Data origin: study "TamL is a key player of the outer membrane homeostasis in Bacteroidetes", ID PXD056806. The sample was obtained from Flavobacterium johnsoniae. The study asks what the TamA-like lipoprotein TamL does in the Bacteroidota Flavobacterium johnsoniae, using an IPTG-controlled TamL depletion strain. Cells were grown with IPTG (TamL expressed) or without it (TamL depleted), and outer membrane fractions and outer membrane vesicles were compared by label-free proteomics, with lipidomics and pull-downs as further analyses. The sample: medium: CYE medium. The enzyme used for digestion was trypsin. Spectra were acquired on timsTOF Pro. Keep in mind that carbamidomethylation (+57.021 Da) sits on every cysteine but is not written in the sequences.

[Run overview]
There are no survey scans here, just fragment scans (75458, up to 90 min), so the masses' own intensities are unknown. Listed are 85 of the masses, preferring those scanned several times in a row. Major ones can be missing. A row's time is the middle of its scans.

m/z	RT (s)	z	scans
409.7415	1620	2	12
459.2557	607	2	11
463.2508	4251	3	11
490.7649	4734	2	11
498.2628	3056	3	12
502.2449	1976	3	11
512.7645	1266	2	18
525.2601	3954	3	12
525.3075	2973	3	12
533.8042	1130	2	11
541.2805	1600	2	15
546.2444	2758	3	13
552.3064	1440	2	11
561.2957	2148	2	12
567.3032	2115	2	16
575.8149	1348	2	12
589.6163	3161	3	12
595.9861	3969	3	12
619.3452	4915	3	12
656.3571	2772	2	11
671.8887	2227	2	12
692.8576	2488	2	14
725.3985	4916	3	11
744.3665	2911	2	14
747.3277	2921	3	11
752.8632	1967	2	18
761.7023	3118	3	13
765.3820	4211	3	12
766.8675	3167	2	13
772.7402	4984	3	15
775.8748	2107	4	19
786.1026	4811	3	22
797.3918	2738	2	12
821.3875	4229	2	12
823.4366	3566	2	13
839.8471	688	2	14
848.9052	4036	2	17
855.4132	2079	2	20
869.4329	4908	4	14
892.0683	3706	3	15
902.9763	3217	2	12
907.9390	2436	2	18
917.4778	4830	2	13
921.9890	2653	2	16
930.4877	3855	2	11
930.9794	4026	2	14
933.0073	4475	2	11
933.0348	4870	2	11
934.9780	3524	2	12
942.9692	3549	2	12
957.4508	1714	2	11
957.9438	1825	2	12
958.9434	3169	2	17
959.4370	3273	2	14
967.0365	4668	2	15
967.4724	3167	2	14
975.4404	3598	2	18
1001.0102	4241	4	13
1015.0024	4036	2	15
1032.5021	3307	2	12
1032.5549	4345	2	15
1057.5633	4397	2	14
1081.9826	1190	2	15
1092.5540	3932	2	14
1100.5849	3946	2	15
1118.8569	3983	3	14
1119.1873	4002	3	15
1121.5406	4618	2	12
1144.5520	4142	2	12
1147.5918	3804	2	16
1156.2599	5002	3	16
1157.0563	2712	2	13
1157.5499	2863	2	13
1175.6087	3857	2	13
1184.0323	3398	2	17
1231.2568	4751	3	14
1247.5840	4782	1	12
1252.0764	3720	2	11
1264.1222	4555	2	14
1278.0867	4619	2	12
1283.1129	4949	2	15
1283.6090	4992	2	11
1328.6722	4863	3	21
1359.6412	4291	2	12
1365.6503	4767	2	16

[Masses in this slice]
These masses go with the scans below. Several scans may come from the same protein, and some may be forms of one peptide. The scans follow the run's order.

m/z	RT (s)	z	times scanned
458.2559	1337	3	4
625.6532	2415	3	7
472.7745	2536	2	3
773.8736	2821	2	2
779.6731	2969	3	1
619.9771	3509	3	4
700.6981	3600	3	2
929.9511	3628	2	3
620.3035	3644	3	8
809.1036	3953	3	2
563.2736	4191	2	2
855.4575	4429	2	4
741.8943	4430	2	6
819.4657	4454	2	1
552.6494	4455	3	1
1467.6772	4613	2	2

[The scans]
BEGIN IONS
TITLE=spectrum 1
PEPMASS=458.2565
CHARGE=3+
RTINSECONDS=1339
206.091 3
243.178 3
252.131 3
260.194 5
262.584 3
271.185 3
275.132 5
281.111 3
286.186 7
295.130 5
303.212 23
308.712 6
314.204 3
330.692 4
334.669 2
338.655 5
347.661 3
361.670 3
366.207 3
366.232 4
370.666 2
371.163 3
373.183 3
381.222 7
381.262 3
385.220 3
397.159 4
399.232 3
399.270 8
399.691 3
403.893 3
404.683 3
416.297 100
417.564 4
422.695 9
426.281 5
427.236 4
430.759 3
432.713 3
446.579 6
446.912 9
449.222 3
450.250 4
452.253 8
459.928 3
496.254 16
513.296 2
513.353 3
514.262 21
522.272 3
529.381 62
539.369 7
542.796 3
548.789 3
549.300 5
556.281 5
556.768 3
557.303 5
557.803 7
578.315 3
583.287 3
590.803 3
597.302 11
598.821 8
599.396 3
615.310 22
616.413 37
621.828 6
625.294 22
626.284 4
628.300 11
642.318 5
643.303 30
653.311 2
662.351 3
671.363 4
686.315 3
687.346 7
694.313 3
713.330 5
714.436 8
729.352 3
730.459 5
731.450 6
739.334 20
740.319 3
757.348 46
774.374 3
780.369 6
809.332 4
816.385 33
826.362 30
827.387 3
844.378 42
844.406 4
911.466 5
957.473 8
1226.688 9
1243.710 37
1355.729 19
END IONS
Peptide matches:
1. ELRDENSLLKR (confidence 0.99)
Protein: DNA-directed RNA polymerase subunit beta' (rpoC, A5FIJ4)
Assigned peaks: y(3) (416.297), y(4) (529.381), b(6) (757.348), b(7) (844.378), y(5) (616.413), y(10) (1243.710), a(7) (816.385), b(7)-H2O (826.362), b(5) (643.303), y(2) (303.212), b(5)-H2O (625.294), a(5) (615.310), b(4) (514.262), b(6)-H2O (739.334), b(4)-H2O (496.254), y(10)-NH3 (1226.688), b(7)++ (422.695), y(3)-NH3 (399.270), precursor-H2O+++ (452.253), b(3)-H2O (381.222), y(2)-NH3 (286.186), y(5)++ (308.712), y(6) (730.459), y(9)-NH3++ (557.303), b(5)-NH3 (626.284), a(6) (729.352), b(3) (399.232), b(6)-NH3 (740.319), int(LRD) (385.220), b(6)-NH3++ (370.666)

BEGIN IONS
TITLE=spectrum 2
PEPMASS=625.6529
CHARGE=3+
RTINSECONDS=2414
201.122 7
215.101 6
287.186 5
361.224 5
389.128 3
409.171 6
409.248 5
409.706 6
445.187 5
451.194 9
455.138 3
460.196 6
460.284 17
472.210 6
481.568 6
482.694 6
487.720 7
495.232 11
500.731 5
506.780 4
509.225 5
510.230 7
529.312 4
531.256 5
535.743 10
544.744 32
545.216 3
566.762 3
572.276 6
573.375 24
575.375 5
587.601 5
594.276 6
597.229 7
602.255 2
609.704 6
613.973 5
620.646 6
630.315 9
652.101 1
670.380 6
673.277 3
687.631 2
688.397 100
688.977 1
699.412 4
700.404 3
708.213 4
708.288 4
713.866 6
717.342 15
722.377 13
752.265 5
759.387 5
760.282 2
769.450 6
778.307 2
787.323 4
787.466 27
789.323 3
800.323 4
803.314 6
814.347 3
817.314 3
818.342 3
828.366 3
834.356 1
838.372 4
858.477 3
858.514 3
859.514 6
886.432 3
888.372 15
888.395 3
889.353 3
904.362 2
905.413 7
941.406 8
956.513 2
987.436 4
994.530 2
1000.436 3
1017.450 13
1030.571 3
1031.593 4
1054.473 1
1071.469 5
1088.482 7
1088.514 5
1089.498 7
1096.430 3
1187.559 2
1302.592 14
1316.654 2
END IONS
Peptide matches:
1. TVKGEDSEGNAVDIVVSR (confidence 0.99)
Protein: DNA-directed RNA polymerase subunit beta' (rpoC, A5FIJ4)
Assigned peaks: y(6) (688.397), b(11)++ (544.744), y(7) (787.466), y(5) (573.375), y(4) (460.284), b(7) (717.342), b(13) (1302.592), b(10) (1017.450), b(11)-H2O++ (535.743), b(6) (630.315), b(2) (201.122), b(11) (1088.482), b(12)++ (594.276), y(6)-H2O (670.380), int(VD) (215.101), y(7)-H2O (769.450), y(3) (361.224), b(10)++ (509.225), y(5)++ (287.186), b(11)-NH3 (1071.469), y(10)-NH3++ (506.780), int(GEDS) (389.128), y(8) (858.514), b(8)-H2O (828.366), b(10)-NH3 (1000.436), b(12) (1187.559)

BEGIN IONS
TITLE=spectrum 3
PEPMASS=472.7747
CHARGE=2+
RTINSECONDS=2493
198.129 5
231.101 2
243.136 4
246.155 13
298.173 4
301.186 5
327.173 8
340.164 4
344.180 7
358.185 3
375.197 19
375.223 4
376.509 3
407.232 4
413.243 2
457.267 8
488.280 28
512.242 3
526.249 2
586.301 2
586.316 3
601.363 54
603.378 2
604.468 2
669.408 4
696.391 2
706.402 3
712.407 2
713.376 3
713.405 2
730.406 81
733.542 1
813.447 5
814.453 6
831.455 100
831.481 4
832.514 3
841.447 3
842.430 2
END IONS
Peptide matches:
1. ITELLEAR (confidence 0.99)
Protein: DNA-directed RNA polymerase subunit beta' (rpoC, A5FIJ4)
Assigned peaks: y(7) (831.455), y(6) (730.406), y(5) (601.363), y(4) (488.280), y(3) (375.197), y(2) (246.155), b(4) (457.267), b(3) (344.180), y(5)++ (301.186), y(7)-H2O (813.447), y(6)-NH3 (713.376)

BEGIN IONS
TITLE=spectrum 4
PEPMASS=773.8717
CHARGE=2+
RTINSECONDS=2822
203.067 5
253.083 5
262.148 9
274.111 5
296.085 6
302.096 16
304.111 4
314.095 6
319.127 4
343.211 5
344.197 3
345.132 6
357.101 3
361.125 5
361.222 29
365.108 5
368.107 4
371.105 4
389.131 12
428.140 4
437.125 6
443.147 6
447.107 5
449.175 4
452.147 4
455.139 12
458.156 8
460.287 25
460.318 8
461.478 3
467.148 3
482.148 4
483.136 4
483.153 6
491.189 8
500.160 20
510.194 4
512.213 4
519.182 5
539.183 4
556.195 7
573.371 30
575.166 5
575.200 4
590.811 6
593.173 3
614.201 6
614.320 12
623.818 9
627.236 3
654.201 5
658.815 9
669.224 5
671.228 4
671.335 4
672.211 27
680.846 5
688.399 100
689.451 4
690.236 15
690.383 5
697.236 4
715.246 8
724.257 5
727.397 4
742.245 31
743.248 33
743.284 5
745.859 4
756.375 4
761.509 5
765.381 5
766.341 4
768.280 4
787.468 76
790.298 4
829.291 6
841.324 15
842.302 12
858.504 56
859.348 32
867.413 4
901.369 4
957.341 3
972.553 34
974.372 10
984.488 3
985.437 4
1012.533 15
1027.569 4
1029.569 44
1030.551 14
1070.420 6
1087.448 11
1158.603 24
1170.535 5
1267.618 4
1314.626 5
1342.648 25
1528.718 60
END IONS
Against scan 2, this peptide measures about 328.21 Da lighter. Recurring here: scan 2's y(3), y(4), y(5), y(6), y(7) and y(8). Shifted by that mass: scan 2's b(7) to 389.131 (b(4) here), b(12) to 859.348 (b(9) here), b(13) to 974.372 (b(10) here).
Peptide matches:
1. GEDSEGNAVDIVVSR (confidence 0.99)
Protein: DNA-directed RNA polymerase subunit beta' (rpoC, A5FIJ4)
Assigned peaks: y(6) (688.399), y(7) (787.468), y(8) (858.504), y(10) (1029.569), y(9) (972.553), b(8)-NH3 (743.248), b(9) (859.348), y(5) (573.371), y(3) (361.222), b(7)-NH3 (672.211), y(4) (460.287), y(13)-H2O (1342.648), y(11) (1158.603), b(5)-H2O (500.160), b(3) (302.096), b(9)-H2O (841.324), y(10)-NH3 (1012.533), y(12)-H2O++ (614.320), b(9)-NH3 (842.302), b(4) (389.131), b(11) (1087.448), b(10) (974.372), y(2) (262.148), b(11)-NH3 (1070.420), y(13)++ (680.846), int(DS) (203.067), y(3)-H2O (343.211), b(6) (575.200), b(7)-H2O (671.228), y(3)-NH3 (344.197), b(10)-NH3 (957.341)

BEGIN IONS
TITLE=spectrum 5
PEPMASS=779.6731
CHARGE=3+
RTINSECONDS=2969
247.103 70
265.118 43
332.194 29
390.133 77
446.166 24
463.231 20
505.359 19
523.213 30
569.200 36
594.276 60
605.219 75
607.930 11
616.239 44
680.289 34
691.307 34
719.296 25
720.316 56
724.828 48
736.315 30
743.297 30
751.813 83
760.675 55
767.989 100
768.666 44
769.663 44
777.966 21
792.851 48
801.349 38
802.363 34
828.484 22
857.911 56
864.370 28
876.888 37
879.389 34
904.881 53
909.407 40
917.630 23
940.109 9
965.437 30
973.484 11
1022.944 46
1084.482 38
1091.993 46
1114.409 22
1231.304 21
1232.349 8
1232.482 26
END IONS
Peptide matches:
1. EYDNTIVGSKDDYNEMMANK (confidence 0.90)
Protein: DNA-directed RNA polymerase subunit beta' (rpoC, A5FIJ4)
Assigned peaks: y(13)++ (751.813), b(3)-H2O (390.133), b(5)-H2O (605.219), y(5) (594.276), y(14)-NH3++ (792.851), y(18)++ (1022.944), a(2) (265.118), y(14)++ (801.349), b(6) (736.315), y(13)-NH3++ (743.297), y(17)++ (965.437), y(3) (332.194), b(6)-NH3 (719.296), y(4) (463.231)

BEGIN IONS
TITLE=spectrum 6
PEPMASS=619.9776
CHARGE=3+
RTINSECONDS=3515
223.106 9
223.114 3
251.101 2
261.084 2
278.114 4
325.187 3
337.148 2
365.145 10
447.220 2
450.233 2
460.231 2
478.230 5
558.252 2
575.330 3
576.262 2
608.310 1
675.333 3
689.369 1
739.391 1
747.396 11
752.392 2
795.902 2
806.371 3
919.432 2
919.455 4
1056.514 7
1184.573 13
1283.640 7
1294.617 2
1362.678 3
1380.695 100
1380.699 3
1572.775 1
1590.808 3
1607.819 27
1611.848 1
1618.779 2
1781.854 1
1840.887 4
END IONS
Peptide matches:
1. SYNLPVGAHLMVENGEK (confidence 0.99)
Protein: DNA-directed RNA polymerase subunit beta' (rpoC, A5FIJ4)
Assigned peaks: y(13) (1380.695), y(15) (1607.819), y(11) (1184.573), y(14)++ (747.396), b(3) (365.145), a(2) (223.106), y(9) (1056.514), y(12) (1283.640), b(4) (478.230), y(8) (919.455), int(YN) (278.114), y(13)-H2O (1362.678), y(7) (806.371), int(PVGAHL) (575.330), y(6) (675.333), int(NLP) (325.187), b(2) (251.101), a(4) (450.233), y(8)++ (460.231), y(15)-NH3++ (795.902), y(5) (576.262), y(4) (447.220), a(3) (337.148), b(5)-NH3 (558.252)

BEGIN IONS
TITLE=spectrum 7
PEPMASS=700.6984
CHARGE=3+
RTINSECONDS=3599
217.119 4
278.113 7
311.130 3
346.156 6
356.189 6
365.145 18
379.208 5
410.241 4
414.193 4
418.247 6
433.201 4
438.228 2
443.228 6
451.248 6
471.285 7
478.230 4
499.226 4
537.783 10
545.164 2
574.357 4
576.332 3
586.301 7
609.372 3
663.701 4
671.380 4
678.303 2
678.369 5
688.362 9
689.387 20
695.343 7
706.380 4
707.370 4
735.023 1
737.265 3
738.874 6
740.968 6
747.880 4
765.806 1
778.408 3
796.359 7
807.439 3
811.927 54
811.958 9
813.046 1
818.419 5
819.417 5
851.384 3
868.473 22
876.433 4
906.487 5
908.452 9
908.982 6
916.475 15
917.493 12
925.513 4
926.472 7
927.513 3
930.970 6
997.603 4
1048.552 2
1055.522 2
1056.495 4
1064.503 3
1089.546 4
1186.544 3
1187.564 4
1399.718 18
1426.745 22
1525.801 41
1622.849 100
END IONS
Compared with scan 6, this peptide measures about 242.16 Da heavier. Recurring here: scan 6's b(3) and b(4). Moved by the same mass: that scan's y(4) to 689.387 (y(6) here), y(5) to 818.419 (y(7) here), y(6) to 917.493 (y(8) here), y(7) to 1048.552 (y(9) here), y(11) to 1426.745 (y(13) here).
Peptide matches:
1. SYNLPVGAHLMVEN[Deamidated]GEKIK (confidence 0.98)
Protein: DNA-directed RNA polymerase subunit beta' (rpoC, A5FIJ4)
Assigned peaks: y(15) (1622.849), y(15)++ (811.927), y(14) (1525.801), y(13) (1426.745), y(16)++ (868.473), y(6) (689.387), b(3) (365.145), y(17)-H2O++ (916.475), y(8) (917.493), int(YN) (278.113), y(7) isotope (819.417), y(7) (818.419), int(GAHL) (379.208), y(5) (574.357), y(6)-H2O (671.380), b(4) (478.230), y(17)++ (925.513), y(9) (1048.552)

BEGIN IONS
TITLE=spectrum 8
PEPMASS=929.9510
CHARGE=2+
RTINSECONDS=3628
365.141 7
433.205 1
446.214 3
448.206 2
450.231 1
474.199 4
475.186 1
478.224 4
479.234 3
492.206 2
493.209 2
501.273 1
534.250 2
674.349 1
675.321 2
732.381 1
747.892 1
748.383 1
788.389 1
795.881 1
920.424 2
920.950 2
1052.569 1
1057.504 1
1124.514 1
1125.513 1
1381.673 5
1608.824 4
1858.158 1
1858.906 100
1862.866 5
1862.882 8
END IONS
Compared with scan 6, the neutral mass is about 0.98 Da heavier. Recurring here: that scan's b(3) and b(4). Moved by the same mass, divided by the ion's charge: scan 6's y(4) to 448.206, y(8) to 920.424, y(9) to 1057.504, y(13) to 1381.673, y(14)++ to 747.892.
Peptide matches:
1. SYNLPVGAHLMVEN[Deamidated]GEK (confidence 0.70)
2. something unlisted (confidence 0.30)
Protein: DNA-directed RNA polymerase subunit beta' (rpoC, A5FIJ4), if the peptide is right
Assigned peaks: precursor (1858.906), b(3) (365.141), y(13) (1381.673), b(4) (478.224), y(15) (1608.824), y(8) (920.424), y(4) (448.206), precursor-H2O++ (920.950), y(14)++ (747.892), b(10) (1052.569), y(9) (1057.504), b(6) (674.349)

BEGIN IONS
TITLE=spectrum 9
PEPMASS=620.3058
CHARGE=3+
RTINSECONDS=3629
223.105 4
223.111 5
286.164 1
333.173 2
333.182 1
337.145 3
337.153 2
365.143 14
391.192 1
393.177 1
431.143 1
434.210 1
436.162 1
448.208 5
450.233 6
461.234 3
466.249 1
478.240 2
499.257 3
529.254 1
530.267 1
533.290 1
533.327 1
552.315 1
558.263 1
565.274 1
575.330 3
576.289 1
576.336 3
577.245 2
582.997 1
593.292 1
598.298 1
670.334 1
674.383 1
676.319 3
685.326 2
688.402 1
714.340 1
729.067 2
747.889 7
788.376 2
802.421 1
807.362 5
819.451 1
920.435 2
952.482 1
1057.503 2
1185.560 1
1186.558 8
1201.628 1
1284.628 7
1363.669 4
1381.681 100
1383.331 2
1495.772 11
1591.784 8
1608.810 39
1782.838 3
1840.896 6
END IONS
Compared with scan 6, the neutral mass is about 0.98 Da heavier. Recurring here: scan 6's b(3). Moved by the same mass: that scan's y(4) to 448.208, y(5) to 577.245, y(6) to 676.319, y(7) to 807.362, y(8) to 920.435.
Peptide matches:
1. SYNLPVGAHLMVEN[Deamidated]GEK (confidence 0.98)
Protein: DNA-directed RNA polymerase subunit beta' (rpoC, A5FIJ4)
Assigned peaks: y(13) (1381.681), y(15) (1608.810), b(3) (365.143), y(15)-NH3 (1591.784), y(14)++ (747.889), y(12) (1284.628), y(7) (807.362), y(4) (448.208), a(2) (223.105), y(13)-H2O (1363.669), b(9)-H2O++ (461.234), int(PVGAHL) (575.330), y(6) (676.319), y(5) (577.245), y(9) (1057.503), y(3) (333.173), a(3) (337.153), y(8) (920.435), y(11) (1185.560), y(9)++ (529.254), b(7)-NH3 (714.340), int(EN[Deamidated]GE) (431.143), y(11)++ (593.292), b(8) (802.421), b(5)-NH3 (558.263)

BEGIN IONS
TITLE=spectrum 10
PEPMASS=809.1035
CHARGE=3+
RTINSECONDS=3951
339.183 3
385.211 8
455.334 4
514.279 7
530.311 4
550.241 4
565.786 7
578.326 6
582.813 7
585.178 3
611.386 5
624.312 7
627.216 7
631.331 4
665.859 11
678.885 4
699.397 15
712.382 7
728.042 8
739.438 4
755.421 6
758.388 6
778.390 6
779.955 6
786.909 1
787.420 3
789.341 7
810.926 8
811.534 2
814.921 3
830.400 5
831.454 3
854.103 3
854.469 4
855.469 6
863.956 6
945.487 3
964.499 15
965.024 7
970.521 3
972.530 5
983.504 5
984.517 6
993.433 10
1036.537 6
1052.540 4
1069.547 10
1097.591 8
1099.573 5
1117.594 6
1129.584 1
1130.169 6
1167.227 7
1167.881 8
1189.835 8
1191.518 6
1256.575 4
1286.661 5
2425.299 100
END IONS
Peptide matches:
1. KVKVEDPGDTLFLEDQLIHTK (confidence 0.99)
Protein: DNA-directed RNA polymerase subunit beta' (rpoC, A5FIJ4)
Assigned peaks: precursor (2425.299), b(6) (699.397), b(17)++ (964.499), b(10) (1069.547), b(11)-H2O++ (582.813), y(13)-NH3++ (778.390), y(15)++ (863.956), y(19)++ (1099.573), y(8) (983.504), y(5) (611.386), b(4) (455.334), y(11)++ (678.885), y(6) (739.438), b(10)-NH3 (1052.540), y(7) (854.469), y(13)++ (786.909)

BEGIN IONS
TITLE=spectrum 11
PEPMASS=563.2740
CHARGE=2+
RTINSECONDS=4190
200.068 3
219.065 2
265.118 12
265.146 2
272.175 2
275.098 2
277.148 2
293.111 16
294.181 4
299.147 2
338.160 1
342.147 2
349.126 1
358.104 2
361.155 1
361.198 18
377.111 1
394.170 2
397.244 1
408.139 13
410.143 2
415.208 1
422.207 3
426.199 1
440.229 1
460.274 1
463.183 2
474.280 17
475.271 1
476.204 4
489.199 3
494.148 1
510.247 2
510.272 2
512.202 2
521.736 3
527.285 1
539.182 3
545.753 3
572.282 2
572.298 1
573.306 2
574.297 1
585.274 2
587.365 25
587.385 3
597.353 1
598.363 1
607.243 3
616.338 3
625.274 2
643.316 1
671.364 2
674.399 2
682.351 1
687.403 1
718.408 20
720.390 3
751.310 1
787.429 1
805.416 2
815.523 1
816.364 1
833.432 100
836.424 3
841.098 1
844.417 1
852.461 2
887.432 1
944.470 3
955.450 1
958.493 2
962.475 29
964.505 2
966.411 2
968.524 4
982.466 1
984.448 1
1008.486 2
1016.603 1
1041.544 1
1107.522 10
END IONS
Peptide matches:
1. EYDNTIVGSK (confidence 0.35)
2. YEDNTIVGSK (confidence 0.15)
3. something unlisted (confidence 0.50)
Protein: DNA-directed RNA polymerase subunit beta' (rpoC, A5FIJ4), if the peptide is right
Assigned peaks, taking the likeliest candidate: y(8) (833.432), y(7) (718.408), b(2) (293.111), b(3) (408.139), a(2) (265.118), b(2)-H2O (275.098)

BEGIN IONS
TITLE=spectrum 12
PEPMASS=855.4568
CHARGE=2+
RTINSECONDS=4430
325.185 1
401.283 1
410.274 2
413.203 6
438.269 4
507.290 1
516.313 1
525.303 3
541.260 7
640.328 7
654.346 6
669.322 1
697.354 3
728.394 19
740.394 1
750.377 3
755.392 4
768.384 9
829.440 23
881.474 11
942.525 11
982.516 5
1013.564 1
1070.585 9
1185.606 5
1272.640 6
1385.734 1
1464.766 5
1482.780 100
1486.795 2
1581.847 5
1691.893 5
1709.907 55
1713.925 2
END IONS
Peptide matches:
1. AGVPLSDGAITPDDILR (confidence 0.99)
Protein: DNA-directed RNA polymerase subunit beta' (rpoC, A5FIJ4)
Assigned peaks: y(14) (1482.780), precursor (1709.907), y(7) (829.440), y(6) (728.394), y(8) (942.525), b(10) (881.474), b(9) (768.384), y(10) (1070.585), b(7) (640.328), int(PLSDGA) (541.260), int(PLSD) (413.203), y(12) (1272.640), y(14)-H2O (1464.766), y(11) (1185.606), b(11) (982.516), y(15) (1581.847), b(5) (438.269), b(6) (525.303), b(9)-H2O (750.377), b(8) (697.354), a(5) (410.274), b(4) (325.185), y(4) (516.313), y(3) (401.283), a(9) (740.394), y(9) (1013.564), y(13) (1385.734), y(9)++ (507.290)

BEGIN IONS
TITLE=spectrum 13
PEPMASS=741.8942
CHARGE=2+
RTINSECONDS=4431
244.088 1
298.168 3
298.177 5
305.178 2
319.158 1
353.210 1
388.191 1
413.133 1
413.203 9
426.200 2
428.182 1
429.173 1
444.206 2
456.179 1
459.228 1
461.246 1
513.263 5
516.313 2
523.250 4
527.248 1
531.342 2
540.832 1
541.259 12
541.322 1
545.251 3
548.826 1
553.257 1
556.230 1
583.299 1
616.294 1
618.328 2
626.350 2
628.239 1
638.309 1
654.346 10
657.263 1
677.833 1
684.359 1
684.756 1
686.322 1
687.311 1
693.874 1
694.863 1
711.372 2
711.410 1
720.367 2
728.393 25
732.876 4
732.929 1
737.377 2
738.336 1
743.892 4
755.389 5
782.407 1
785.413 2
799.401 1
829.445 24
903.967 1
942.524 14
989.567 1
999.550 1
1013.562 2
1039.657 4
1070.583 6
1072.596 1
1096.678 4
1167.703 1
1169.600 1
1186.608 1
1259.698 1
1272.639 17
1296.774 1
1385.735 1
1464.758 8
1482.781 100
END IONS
Compared with scan 12, the neutral mass is about 227.13 Da lighter. Shared peaks include scan 12's y(4), y(6), y(7), y(8), y(9), y(10), y(12) and y(13). Moved by the same mass: that scan's b(6) to 298.177 (b(3) here), b(7) to 413.203 (b(4) here), b(9) to 541.259 (b(6) here), b(10) to 654.346 (b(7) here), b(11) to 755.389 (b(8) here).
Peptide matches:
1. PLSDGAITPDDILR (confidence 0.99)
Protein: DNA-directed RNA polymerase subunit beta' (rpoC, A5FIJ4)
Assigned peaks: precursor (1482.781), y(6) (728.393), y(7) (829.445), y(12) (1272.639), y(8) (942.524), b(6) (541.259), b(7) (654.346), b(4) (413.203), y(10) (1070.583), b(8) (755.389), b(3) (298.177), a(6) (513.263), b(6)-H2O (523.250), b(8)-H2O (737.377), a(7) (626.350), y(4) (516.313), y(9) (1013.562), y(6)-NH3 (711.372), y(13)-H2O++ (684.359), y(13) (1385.735)

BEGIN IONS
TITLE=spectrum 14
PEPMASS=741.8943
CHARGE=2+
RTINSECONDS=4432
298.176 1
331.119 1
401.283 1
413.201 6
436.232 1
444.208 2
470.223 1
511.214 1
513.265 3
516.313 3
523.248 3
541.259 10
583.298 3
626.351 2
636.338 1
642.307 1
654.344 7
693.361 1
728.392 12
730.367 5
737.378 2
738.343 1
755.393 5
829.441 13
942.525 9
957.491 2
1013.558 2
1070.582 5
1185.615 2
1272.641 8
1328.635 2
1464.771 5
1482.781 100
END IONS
Same precursor as scan 13 and at about the same time. Shared peaks include that scan's b(8), y(4), y(6), y(7), y(8), y(9), y(10) and y(12).
Peptide matches:
1. PLSDGAITPDDILR (confidence 0.99)
Protein: DNA-directed RNA polymerase subunit beta' (rpoC, A5FIJ4)
Assigned peaks: precursor (1482.781), y(7) (829.441), y(6) (728.392), b(6) (541.259), y(8) (942.525), y(12) (1272.641), b(7) (654.344), b(4) (413.201), y(10) (1070.582), b(8) (755.393), a(6) (513.265), y(4) (516.313), b(6)-H2O (523.248), y(9) (1013.558), b(8)-H2O (737.378), y(11) (1185.615), a(7) (626.351), y(3) (401.283), b(3) (298.176), b(5) (470.223), y(13)++ (693.361), b(7)-H2O (636.338)

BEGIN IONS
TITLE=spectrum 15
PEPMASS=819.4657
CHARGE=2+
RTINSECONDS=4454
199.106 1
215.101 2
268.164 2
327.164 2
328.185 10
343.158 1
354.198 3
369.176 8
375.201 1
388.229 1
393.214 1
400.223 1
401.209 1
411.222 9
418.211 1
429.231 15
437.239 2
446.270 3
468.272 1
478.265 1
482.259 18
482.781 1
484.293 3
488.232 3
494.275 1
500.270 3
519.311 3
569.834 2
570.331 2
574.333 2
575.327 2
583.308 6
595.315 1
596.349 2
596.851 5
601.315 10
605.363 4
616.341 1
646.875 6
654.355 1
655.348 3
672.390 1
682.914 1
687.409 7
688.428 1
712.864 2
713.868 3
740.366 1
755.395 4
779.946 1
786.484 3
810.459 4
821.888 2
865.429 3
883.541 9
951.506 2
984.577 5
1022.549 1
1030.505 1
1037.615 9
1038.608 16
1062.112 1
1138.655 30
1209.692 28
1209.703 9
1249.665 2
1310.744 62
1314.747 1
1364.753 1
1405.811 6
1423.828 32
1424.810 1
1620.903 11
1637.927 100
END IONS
Peptide matches:
1. DVITATAT[Dehydrated]PVLQGITR (confidence 0.40)
2. DVITAT[Dehydrated]ATPVLQGITR (confidence 0.05)
3. something unlisted (confidence 0.55)
Protein: DNA-directed RNA polymerase subunit beta' (rpoC, A5FIJ4), if the peptide is right
Assigned peaks, taking the likeliest candidate: precursor (1637.927), y(13) (1310.744), y(14) (1423.828), y(11) (1138.655), y(12) (1209.692), b(5)-H2O (482.259), b(4) (429.231), b(3) (328.185), b(6) (601.315), y(8) (883.541), y(10) (1037.615), b(4)-H2O (411.222), y(6) (687.409), y(14)-H2O (1405.811), b(6)-H2O (583.308), y(13)-H2O++ (646.875), b(8) (755.395), precursor-H2O++ (810.459), y(12)++ (605.363), y(10)++ (519.311), b(5) (500.270), y(4) (446.270), y(7) (786.484), y(5) (574.333), y(12)-H2O++ (596.349), b(13) (1249.665), int(ATAT[Dehydrated]) (327.164), b(2) (215.101), b(10) (951.506), y(11)++ (569.834), b(7)-H2O (654.355)

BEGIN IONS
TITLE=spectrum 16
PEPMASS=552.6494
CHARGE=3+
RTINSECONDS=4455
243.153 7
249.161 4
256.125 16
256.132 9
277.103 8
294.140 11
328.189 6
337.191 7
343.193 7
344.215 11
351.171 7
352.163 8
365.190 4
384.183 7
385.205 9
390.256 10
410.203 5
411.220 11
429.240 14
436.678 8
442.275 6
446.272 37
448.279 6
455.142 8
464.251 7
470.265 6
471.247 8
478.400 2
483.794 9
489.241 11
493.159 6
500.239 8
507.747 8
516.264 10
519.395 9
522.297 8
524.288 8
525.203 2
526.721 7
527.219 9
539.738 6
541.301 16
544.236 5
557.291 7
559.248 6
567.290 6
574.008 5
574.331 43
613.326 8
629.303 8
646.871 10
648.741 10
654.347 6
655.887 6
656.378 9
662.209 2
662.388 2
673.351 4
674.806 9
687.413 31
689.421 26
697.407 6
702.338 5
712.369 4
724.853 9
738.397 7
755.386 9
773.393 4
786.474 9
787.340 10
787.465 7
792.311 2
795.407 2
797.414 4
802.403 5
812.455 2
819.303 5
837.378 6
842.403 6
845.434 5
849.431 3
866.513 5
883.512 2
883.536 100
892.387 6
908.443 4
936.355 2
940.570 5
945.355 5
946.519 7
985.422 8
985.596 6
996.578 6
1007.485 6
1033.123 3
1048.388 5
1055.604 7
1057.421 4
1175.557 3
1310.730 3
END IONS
Peptide matches:
1. DVITATATPVLQGITR (confidence 0.99)
Protein: DNA-directed RNA polymerase subunit beta' (rpoC, A5FIJ4)
Assigned peaks: y(8) (883.536), y(5) (574.331), y(4) (446.272), y(6) (687.413), b(4) (429.240), b(4)-H2O (411.220), y(6)++ (344.215), y(13)-NH3++ (656.378), b(8)-H2O (755.386), y(9)-H2O++ (483.794), y(7) (786.474), y(10) (1055.604), b(3) (328.189), y(8)++ (442.275), b(7)-H2O (654.347), y(13)-H2O++ (655.887), y(8)-NH3 (866.513), b(8) (773.393), y(13)-H2O (1310.730)

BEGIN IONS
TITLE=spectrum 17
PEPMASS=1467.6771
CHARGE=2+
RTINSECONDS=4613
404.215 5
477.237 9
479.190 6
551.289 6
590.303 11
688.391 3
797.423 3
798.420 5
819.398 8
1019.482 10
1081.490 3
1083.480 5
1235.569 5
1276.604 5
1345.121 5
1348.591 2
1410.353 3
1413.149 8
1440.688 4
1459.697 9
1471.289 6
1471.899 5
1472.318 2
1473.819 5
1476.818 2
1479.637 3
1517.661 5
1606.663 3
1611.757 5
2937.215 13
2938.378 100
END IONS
Peptide matches:
1. IAYEDLEQGQSFMVEIDEQTGFQEK (confidence 0.90)
Protein: DNA-directed RNA polymerase subunit beta' (rpoC, A5FIJ4)
Assigned peaks: y(5)-H2O (590.303), b(9) (1019.482), b(4) (477.237), y(7)-H2O (819.398), y(4) (551.289), y(3) (404.215), b(14) (1611.757), y(9) (1081.490)

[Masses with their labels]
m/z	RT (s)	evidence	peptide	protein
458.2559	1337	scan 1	ELRDENSLLKR	rpoC
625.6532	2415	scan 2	TVKGEDSEGNAVDIVVSR	rpoC
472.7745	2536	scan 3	ITELLEAR	rpoC
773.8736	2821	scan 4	GEDSEGNAVDIVVSR	rpoC
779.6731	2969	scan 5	EYDNTIVGSKDDYNEMMANK	rpoC
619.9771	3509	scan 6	SYNLPVGAHLMVENGEK	rpoC
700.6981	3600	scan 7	SYNLPVGAHLMVEN[Deamidated]GEKIK	rpoC
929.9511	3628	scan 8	SYNLPVGAHLMVEN[Deamidated]GEK (uncertain)	rpoC, if the peptide is right
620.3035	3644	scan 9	SYNLPVGAHLMVEN[Deamidated]GEK	rpoC
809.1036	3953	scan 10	KVKVEDPGDTLFLEDQLIHTK	rpoC
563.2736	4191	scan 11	EYDNTIVGSK (only a guess)	rpoC, if the peptide is right
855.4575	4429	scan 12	AGVPLSDGAITPDDILR	rpoC
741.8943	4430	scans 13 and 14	PLSDGAITPDDILR	rpoC
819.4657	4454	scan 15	DVITATAT[Dehydrated]PVLQGITR (only a guess)	rpoC, if the peptide is right
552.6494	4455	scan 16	DVITATATPVLQGITR	rpoC
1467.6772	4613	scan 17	IAYEDLEQGQSFMVEIDEQTGFQEK	rpoC

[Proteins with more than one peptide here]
- Scans 1, 2, 3, 4, 5, 6, 7, 9, 10, 12, 13, 14, 16 and 17: 12 peptides of DNA-directed RNA polymerase subunit beta' (rpoC, A5FIJ4). These scans cover residues 980-997, 1055-1079, 1105-1123, 1148-1155, 1212-1228, 1269-1289, 1323-1333, 1343-1358 and 1412-1431 of its 1436 residues. Scans 8, 11 and 15 may belong here too.